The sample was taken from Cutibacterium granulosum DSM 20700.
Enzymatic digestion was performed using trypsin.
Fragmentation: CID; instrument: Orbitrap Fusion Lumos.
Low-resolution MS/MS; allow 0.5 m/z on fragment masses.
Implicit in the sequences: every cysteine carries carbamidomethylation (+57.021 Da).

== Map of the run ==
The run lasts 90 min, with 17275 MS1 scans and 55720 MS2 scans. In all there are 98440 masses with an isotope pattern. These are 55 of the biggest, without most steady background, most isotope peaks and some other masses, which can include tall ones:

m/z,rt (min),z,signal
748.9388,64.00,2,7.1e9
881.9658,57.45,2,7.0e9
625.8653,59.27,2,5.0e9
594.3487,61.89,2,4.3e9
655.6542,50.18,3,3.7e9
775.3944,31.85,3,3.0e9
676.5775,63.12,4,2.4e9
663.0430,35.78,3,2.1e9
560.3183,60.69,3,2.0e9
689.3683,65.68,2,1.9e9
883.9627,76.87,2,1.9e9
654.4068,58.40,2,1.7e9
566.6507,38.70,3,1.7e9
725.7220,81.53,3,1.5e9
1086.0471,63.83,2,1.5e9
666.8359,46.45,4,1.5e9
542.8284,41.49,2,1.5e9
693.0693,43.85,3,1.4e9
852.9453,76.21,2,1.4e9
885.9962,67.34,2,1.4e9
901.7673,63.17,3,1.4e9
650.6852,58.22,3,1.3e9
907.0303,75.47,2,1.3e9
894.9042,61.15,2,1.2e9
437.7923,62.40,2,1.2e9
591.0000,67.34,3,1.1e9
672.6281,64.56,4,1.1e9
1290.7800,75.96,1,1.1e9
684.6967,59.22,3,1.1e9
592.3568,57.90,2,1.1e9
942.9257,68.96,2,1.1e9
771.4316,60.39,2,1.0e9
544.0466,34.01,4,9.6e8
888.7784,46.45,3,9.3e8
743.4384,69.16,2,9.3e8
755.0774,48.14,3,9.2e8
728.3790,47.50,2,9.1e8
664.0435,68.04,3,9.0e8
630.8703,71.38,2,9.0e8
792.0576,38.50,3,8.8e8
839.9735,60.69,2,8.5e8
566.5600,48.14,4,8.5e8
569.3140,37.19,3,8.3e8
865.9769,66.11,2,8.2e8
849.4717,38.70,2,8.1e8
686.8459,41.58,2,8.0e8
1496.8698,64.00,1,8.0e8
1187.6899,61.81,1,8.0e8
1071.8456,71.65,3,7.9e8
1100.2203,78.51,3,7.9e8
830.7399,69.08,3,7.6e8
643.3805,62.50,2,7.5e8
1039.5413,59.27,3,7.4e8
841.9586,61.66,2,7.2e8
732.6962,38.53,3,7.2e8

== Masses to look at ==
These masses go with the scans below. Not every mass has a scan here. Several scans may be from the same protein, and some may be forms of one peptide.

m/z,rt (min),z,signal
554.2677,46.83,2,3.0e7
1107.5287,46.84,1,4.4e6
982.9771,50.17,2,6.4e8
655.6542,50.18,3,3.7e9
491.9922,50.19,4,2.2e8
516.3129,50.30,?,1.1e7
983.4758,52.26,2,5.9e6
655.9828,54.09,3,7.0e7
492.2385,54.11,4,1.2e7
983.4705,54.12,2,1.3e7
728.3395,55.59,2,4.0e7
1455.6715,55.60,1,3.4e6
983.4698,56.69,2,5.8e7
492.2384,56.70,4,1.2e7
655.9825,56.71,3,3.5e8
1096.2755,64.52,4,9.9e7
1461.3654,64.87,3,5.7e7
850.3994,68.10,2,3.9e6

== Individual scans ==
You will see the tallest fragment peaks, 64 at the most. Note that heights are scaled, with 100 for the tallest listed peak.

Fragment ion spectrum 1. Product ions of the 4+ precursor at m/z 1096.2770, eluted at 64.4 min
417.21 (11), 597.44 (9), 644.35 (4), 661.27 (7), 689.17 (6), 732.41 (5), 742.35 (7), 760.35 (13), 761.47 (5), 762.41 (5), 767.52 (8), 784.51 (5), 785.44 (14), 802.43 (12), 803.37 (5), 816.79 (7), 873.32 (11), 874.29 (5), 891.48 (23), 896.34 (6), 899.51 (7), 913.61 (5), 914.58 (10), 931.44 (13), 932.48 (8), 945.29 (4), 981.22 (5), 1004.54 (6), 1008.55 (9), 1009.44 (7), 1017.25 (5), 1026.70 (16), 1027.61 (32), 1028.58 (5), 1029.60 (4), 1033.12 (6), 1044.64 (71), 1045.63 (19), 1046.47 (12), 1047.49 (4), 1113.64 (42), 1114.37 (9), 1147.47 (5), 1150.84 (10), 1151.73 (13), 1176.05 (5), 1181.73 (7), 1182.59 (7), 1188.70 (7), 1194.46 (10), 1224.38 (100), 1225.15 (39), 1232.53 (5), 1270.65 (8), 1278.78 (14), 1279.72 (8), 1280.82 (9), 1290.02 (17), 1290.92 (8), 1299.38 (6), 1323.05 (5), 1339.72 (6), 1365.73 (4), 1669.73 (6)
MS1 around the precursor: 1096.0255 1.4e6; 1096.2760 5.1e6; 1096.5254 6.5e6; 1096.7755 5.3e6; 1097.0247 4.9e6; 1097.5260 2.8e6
Interpreted peaks: 1033.12 -> y18^2, 1176.05 -> y21^2, 1224.38 -> y22^2, 1290.02 -> y23^2, 1339.72 -> y24^2, 1194.46 -> y32^3, 417.21 -> b4, 802.43 -> b8, 931.44 -> b9, 1044.64 -> b10, 1270.65 -> b12, 760.35 -> y6-H2O, 785.44 -> b8-NH3, 1027.61 -> b10-NH3 or y9-H2O, 761.47 -> y6-H2O+i, 803.37 -> b8+i, 932.48 -> b9+i
Peptide: TTDVTGNIELPEGTEM[Oxidation]VMPGDNTTMSVHLIHPVAMEEQ[Deamidated]LK
Probability: 85%

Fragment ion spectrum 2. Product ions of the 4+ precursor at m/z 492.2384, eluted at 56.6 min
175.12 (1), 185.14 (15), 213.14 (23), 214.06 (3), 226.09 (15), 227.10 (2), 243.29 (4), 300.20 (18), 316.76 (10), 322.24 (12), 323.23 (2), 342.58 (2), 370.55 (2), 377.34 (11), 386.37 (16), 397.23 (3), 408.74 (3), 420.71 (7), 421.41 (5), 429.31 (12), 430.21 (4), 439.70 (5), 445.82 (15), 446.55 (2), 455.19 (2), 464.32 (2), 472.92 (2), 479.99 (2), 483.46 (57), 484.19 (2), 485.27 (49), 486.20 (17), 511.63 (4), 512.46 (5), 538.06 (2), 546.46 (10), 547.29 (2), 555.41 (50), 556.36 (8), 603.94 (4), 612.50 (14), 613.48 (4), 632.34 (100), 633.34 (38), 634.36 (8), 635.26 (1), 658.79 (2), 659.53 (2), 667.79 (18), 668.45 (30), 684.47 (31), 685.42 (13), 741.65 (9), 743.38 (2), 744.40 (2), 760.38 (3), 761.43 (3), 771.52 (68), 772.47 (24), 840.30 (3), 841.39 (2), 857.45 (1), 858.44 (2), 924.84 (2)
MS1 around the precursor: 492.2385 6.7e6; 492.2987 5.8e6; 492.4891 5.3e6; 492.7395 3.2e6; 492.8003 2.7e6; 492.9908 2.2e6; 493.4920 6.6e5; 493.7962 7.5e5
Interpreted peaks: 322.24 -> y2, 485.27 -> y3, 243.29 -> y3^2, 632.34 -> y4, 316.76 -> y4^2, 760.38 -> y5, 429.31 -> y6^2, 472.92 -> y7^2, 555.41 -> b9^2, 603.94 -> b10^2, 667.79 -> b11^2, 445.82 -> b11^3, 741.65 -> b12^2, 743.38 -> y5-NH3, 546.46 -> b9-H2O^2, 486.20 -> y3+i, 633.34 -> y4+i
Peptide: HKPFFSN[Deamidated]YSPQFYFR
Probability: 95%

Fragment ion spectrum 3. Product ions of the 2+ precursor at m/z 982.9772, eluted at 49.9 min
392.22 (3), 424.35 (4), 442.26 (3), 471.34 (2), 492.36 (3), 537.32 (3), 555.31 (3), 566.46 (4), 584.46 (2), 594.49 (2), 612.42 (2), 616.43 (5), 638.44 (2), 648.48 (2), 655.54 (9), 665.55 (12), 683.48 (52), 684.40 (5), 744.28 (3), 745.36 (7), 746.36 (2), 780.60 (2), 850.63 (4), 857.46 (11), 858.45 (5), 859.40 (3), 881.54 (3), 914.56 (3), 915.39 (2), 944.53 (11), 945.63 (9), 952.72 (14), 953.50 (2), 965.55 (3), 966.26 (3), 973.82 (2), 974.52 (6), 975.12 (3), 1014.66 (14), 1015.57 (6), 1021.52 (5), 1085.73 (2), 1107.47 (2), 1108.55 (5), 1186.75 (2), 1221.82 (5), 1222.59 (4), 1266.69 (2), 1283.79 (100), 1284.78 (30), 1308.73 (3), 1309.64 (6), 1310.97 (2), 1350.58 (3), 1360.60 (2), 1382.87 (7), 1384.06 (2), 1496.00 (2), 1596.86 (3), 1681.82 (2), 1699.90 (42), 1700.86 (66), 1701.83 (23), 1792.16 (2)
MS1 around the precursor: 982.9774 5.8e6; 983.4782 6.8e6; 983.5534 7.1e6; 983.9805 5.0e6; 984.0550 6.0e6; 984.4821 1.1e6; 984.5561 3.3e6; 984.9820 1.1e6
Interpreted peaks: 857.46 -> y6, 944.53 -> y7, 1107.47 -> y8, 1308.73 -> y10, 1699.90 -> y13, 850.63 -> y13^2, 914.56 -> y14^2, 744.28 -> b6, 858.45 -> b7, 1021.52 -> b8, 1108.55 -> b9, 1681.82 -> y13-H2O, 492.36 -> b4-H2O, 859.40 -> b7+i
Peptide: HKPFFSNYSPQFYFR
Probability: 99%

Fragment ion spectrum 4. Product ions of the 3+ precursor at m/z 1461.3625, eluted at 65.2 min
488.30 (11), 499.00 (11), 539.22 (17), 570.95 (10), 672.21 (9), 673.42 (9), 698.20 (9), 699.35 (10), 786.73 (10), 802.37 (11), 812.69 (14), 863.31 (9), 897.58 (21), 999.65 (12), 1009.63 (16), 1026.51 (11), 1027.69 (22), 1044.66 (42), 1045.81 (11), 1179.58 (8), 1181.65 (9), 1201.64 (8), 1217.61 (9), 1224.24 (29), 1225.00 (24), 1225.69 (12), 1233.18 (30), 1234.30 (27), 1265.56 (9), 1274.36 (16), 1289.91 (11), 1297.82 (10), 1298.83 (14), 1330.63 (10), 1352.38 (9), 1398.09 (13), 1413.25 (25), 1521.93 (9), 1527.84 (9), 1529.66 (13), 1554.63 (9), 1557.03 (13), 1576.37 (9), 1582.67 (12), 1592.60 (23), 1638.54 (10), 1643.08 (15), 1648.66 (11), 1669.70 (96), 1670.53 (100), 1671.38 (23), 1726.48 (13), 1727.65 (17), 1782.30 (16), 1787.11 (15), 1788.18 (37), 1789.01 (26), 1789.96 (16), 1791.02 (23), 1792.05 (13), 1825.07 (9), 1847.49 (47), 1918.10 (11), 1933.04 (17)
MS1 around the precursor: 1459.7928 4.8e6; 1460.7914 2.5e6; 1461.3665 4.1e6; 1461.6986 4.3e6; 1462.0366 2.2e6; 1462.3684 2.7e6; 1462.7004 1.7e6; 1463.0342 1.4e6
Interpreted peaks: 1181.65 -> y10, 1413.25 -> y25^2, 1557.03 -> y28^2, 1726.48 -> y31^2, 1791.02 -> y32^2, 1847.49 -> y33^2, 1933.04 -> y35^2, 802.37 -> b8, 1788.18 -> b17, 1201.64 -> b23-H2O^2, 1026.51 -> b10-H2O or y9-H2O, 1027.69 -> b10-NH3 or y9-NH3, 1044.66 -> y9 or b10, 1669.70 -> y30^2 or b31^2, 1789.01 -> b17+i
Peptide: TTDVTGNIELPEGTEMVM[Oxidation]PGDN[Deamidated]TTMSVHLIHPVAMEEQLK
Probability: 35%
Other contenders: TTDVTGNIELPEGTEM[Oxidation]VMPGDN[Deamidated]TTMSVHLIHPVAMEEQLK (prob. 20%)

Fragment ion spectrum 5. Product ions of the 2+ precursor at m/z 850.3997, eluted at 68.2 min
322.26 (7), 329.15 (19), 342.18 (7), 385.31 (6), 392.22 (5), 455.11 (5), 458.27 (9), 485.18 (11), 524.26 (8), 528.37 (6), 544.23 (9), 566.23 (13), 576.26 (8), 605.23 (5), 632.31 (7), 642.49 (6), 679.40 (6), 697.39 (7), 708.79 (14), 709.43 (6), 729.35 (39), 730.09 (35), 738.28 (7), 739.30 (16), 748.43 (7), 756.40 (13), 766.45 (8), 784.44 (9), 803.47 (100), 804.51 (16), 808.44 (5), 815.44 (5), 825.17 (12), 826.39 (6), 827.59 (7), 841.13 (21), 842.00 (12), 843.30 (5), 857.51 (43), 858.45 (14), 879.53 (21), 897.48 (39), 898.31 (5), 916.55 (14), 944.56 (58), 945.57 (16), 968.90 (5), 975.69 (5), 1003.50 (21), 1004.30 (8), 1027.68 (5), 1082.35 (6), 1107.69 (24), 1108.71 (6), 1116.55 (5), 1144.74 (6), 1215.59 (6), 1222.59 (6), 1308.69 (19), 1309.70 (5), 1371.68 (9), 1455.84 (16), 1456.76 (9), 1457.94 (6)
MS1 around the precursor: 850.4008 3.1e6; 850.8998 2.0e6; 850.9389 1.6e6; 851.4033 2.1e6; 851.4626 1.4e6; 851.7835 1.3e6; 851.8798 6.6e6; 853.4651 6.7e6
Compared with scan 3, the neutral mass is about 265.15 Da lighter. Shared peaks include scan 3's y6, y7, y8 and y10. Shifted by that mass: scan 3's b8 to 756.40 (b6 here), b9 to 843.30 (b7 here).
Interpreted peaks: 322.26 -> y2, 632.31 -> y4, 857.51 -> y6, 944.56 -> y7, 1107.69 -> y8, 1308.69 -> y10, 1455.84 -> y11, 392.22 -> b3, 756.40 -> b6, 843.30 -> b7, 1215.59 -> b10, 576.26 -> b5-NH3, 739.30 -> b6-NH3, 815.44 -> a7, 858.45 -> y6+i, 945.57 -> y7+i, 1108.71 -> y8+i, 1309.70 -> y10+i, 1456.76 -> y11+i
Peptide: PFFSNYSPQFYFR
Probability: 99%

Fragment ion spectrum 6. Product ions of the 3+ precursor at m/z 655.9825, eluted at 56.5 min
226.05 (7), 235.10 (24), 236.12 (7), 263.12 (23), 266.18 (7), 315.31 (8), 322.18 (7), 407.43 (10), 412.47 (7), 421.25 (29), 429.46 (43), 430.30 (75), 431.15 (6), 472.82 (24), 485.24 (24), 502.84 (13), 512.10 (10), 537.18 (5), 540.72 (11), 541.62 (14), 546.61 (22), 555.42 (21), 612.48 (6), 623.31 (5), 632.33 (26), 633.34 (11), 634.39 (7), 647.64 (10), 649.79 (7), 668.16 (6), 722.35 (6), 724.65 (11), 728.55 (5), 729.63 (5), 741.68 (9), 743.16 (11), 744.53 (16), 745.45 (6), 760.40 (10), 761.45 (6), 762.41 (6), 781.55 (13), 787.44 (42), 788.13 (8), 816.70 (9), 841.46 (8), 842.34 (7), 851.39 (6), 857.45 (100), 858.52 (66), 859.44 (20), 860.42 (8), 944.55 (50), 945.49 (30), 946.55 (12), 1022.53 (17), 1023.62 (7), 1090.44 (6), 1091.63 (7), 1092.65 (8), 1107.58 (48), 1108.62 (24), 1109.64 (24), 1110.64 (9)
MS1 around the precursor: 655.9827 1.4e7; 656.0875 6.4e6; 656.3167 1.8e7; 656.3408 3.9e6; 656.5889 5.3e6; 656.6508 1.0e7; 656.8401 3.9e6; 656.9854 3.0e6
The same neutral mass as scan 2, in a different charge state and at about the same time. Recurring here: scan 2's b11^2, b12^2, y2, y3, y4, y5, y6^2 and y7^2.
Interpreted peaks: 322.18 -> y2, 485.24 -> y3, 632.33 -> y4, 760.40 -> y5, 857.45 -> y6, 429.46 -> y6^2, 944.55 -> y7, 472.82 -> y7^2, 1107.58 -> y8, 266.18 -> b2, 744.53 -> b6, 430.30 -> b7^2, 1022.53 -> b8, 512.10 -> b8^2, 555.42 -> b9^2, 668.16 -> b11^2, 741.68 -> b12^2, 841.46 -> b7-H2O, 421.25 -> b7-H2O^2, 502.84 -> b8-H2O^2, 1091.63 -> b9-H2O, 633.34 -> y4+i, 745.45 -> b6+i, 761.45 -> y5+i, 858.52 -> y6+i, 945.49 -> y7+i, 1023.62 -> b8+i, 1108.62 -> y8+i
Peptide: HKPFFSN[Deamidated]YSPQFYFR
Probability: 80%

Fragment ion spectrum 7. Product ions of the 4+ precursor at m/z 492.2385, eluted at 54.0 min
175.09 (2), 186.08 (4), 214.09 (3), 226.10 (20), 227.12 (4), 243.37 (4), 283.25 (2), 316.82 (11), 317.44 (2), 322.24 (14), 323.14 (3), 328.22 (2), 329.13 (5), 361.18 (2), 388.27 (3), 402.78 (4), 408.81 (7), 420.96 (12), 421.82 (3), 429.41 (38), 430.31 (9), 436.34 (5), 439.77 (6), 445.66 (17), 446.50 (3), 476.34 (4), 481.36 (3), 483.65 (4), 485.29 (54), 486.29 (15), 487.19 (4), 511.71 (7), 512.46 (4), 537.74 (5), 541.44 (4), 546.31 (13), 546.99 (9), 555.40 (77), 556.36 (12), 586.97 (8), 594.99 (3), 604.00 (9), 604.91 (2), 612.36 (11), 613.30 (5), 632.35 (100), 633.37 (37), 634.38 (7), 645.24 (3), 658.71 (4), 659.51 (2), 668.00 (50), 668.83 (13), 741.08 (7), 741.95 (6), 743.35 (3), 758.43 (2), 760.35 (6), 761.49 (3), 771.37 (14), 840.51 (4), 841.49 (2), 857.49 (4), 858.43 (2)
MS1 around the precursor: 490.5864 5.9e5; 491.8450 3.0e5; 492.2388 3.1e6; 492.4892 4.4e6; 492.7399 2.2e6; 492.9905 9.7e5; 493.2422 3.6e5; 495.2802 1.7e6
The same precursor as scan 2, but 3 min earlier. Shared peaks include that scan's b11^2, b11^3, y2, y3, y4, y4^2, y5 and y6^2.
Interpreted peaks: 322.24 -> y2, 485.29 -> y3, 632.35 -> y4, 316.82 -> y4^2, 760.35 -> y5, 857.49 -> y6, 429.41 -> y6^2, 555.40 -> b9^2, 604.00 -> b10^2, 668.00 -> b11^2, 445.66 -> b11^3, 546.31 -> b9-H2O^2, 486.29 -> y3+i, 633.37 -> y4+i, 761.49 -> y5+i, 858.43 -> y6+i
Peptide: HKPFFSN[Deamidated]YSPQFYFR
Probability: 95%

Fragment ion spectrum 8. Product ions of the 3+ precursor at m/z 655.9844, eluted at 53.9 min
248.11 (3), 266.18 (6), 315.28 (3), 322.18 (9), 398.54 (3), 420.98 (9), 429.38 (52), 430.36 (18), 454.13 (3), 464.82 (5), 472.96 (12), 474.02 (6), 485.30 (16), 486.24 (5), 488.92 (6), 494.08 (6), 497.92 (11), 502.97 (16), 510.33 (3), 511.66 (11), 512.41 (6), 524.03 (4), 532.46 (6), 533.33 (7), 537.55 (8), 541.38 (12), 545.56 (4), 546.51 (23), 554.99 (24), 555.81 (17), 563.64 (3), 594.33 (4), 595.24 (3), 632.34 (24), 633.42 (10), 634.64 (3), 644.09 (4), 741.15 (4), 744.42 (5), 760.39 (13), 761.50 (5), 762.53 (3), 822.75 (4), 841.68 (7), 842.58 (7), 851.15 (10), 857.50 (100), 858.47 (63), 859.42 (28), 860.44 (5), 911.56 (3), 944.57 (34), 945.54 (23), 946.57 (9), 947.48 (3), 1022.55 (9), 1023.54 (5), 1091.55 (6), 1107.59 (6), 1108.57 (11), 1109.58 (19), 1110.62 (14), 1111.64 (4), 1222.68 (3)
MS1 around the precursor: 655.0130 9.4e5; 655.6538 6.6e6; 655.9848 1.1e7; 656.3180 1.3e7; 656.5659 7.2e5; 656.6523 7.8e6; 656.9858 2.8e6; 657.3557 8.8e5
The same neutral mass as scan 7, in a different charge state and at about the same time. The peaks in common include scan 7's y2, y3, y4, y5, y6 and y6^2.
Interpreted peaks: 322.18 -> y2, 485.30 -> y3, 632.34 -> y4, 760.39 -> y5, 857.50 -> y6, 429.38 -> y6^2, 944.57 -> y7, 472.96 -> y7^2, 1107.59 -> y8, 1222.68 -> y9, 851.15 -> y13^2, 266.18 -> b2, 510.33 -> b4, 744.42 -> b6, 1022.55 -> b8, 511.66 -> b8^2, 1109.58 -> b9, 248.11 -> b2-H2O, 502.97 -> b8-H2O^2, 1091.55 -> b9-H2O, 546.51 -> b9-H2O^2, 486.24 -> y3+i, 633.42 -> y4+i, 761.50 -> y5+i, 858.47 -> y6+i, 945.54 -> y7+i, 1023.54 -> b8+i, 1110.62 -> b9+i
Peptide: HKPFFSN[Deamidated]YSPQFYFR
Probability: 99%

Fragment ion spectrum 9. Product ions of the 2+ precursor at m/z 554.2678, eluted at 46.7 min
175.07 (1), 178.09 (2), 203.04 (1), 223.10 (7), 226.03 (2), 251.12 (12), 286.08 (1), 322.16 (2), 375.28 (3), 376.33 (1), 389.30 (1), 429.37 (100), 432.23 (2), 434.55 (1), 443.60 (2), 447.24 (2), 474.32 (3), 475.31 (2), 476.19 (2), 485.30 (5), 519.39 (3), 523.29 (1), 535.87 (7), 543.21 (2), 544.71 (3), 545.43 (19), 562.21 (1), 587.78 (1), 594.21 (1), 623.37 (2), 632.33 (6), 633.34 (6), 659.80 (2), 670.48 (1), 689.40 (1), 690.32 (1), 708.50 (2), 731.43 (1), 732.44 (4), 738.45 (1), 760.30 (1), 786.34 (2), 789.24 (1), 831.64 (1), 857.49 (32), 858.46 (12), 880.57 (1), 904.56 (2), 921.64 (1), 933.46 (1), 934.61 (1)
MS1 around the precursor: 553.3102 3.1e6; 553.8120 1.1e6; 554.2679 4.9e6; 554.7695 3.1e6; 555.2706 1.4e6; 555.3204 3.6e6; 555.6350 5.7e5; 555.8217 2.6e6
Against scan 5, the neutral mass is about 592.26 Da lighter. Shared peaks include that scan's y4 and y6. Shifted by that mass: that scan's b7 to 251.12 (b2 here).
Interpreted peaks: 485.30 -> y3, 632.33 -> y4, 857.49 -> y6, 429.37 -> y6^2, 251.12 -> b2, 786.34 -> b6, 223.10 -> a2, 545.43 -> precursor-H2O^2, 858.46 -> y6+i
Peptide: YSPQFYFR
Probability: 99%

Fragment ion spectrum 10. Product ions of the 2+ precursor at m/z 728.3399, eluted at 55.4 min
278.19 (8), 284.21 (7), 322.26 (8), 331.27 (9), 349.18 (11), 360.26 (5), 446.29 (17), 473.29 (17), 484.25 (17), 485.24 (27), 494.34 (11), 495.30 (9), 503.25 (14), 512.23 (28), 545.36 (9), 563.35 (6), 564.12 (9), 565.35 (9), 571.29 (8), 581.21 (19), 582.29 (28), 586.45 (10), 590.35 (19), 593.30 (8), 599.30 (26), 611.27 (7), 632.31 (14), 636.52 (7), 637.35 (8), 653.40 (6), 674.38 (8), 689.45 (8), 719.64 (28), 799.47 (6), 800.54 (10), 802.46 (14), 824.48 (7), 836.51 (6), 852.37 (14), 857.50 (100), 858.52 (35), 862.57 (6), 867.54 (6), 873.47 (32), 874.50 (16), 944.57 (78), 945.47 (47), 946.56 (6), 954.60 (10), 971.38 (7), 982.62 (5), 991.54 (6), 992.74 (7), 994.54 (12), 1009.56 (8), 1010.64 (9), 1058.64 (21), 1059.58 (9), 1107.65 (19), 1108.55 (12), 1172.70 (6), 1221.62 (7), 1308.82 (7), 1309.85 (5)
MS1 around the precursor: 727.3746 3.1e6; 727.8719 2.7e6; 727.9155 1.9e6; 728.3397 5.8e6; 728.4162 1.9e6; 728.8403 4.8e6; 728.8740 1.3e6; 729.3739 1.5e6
Compared with scan 5, this peptide measures about 244.12 Da lighter. Recurring here: that scan's y2, y4, y6, y7 and y8. Moved by the same mass: scan 5's b6 to 512.23 (b4 here), b7 to 599.30 (b5 here), b10 to 971.38 (b8 here).
Interpreted peaks: 322.26 -> y2, 485.24 -> y3, 632.31 -> y4, 857.50 -> y6, 944.57 -> y7, 1107.65 -> y8, 1221.62 -> y9, 611.27 -> y9^2, 349.18 -> b3, 512.23 -> b4, 599.30 -> b5, 824.48 -> b7, 971.38 -> b8, 331.27 -> b3-H2O, 494.34 -> b4-H2O, 581.21 -> b5-H2O, 582.29 -> b5-NH3, 484.25 -> a4, 571.29 -> a5, 719.64 -> precursor-H2O^2, 858.52 -> y6+i, 945.47 -> y7+i, 1108.55 -> y8+i
Peptide: FSNYSPQFYFR
Probability: 99%

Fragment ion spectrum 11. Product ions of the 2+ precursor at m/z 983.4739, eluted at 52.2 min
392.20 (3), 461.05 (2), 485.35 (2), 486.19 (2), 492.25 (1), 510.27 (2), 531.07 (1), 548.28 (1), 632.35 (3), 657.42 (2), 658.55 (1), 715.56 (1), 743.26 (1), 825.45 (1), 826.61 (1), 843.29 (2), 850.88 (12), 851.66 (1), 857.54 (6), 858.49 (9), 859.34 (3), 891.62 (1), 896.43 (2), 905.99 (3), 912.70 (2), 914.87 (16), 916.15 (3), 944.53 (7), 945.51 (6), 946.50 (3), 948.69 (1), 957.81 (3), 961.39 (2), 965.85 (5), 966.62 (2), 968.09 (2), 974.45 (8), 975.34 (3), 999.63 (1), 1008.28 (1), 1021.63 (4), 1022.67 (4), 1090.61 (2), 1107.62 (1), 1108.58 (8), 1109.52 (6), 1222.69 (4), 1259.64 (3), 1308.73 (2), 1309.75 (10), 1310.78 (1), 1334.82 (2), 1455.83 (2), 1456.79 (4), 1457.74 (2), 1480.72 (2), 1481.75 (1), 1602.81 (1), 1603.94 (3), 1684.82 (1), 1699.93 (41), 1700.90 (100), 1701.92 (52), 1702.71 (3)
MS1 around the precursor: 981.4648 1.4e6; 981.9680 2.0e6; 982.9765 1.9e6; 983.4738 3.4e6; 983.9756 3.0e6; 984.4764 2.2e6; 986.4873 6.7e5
Same neutral mass as scan 8, in a different charge state, but 2 min earlier. The peaks in common include that scan's y3, y4, y6, y7, y9 and y13^2.
Interpreted peaks: 485.35 -> y3, 632.35 -> y4, 857.54 -> y6, 944.53 -> y7, 1222.69 -> y9, 1309.75 -> y10, 1456.79 -> y11, 1603.94 -> y12, 1700.90 -> y13, 850.88 -> y13^2, 914.87 -> y14^2, 974.45 -> precursor-H2O^2, 1310.78 -> y10+i, 1457.74 -> y11+i, 1701.92 -> y13+i
Peptide: HKPFFSN[Deamidated]YSPQFYFR
Probability: 80%

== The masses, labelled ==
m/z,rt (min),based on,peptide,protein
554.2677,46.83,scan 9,YSPQFYFR,tuf
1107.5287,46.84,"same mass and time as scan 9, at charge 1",YSPQFYFR,tuf
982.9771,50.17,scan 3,HKPFFSNYSPQFYFR,tuf
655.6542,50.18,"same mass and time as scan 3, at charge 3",HKPFFSNYSPQFYFR,tuf
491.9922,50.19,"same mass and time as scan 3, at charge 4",HKPFFSNYSPQFYFR,tuf
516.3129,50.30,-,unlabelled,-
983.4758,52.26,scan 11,HKPFFSN[Deamidated]YSPQFYFR (uncertain),"tuf, if the peptide is right"
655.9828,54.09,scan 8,HKPFFSN[Deamidated]YSPQFYFR,tuf
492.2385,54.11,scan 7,HKPFFSN[Deamidated]YSPQFYFR,tuf
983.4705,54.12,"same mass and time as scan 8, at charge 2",HKPFFSN[Deamidated]YSPQFYFR,tuf
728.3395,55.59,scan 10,FSNYSPQFYFR,tuf
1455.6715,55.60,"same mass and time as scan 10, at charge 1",FSNYSPQFYFR,tuf
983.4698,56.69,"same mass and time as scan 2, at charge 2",HKPFFSN[Deamidated]YSPQFYFR,tuf
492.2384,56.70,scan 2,HKPFFSN[Deamidated]YSPQFYFR,tuf
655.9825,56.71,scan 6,HKPFFSN[Deamidated]YSPQFYFR (uncertain),"tuf, if the peptide is right"
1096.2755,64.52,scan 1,TTDVTGNIELPEGTEM[Oxidation]VMPGDNTTMSVHLIHPVAMEEQ[Deamidated]LK,tuf
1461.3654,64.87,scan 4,TTDVTGNIELPEGTEMVM[Oxidation]PGDN[Deamidated]TTMSVHLIHPVAMEEQLK (only a guess),"tuf, if the peptide is right"
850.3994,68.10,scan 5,PFFSNYSPQFYFR,tuf

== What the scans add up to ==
- Scans 1, 2, 3, 5, 7, 8, 9 and 10: 5 peptides of Elongation factor Tu (tuf, A0A9X5LVN5). These scans cover residues 323-377 of its 397 residues. Scans 4, 6 and 11 may belong here too.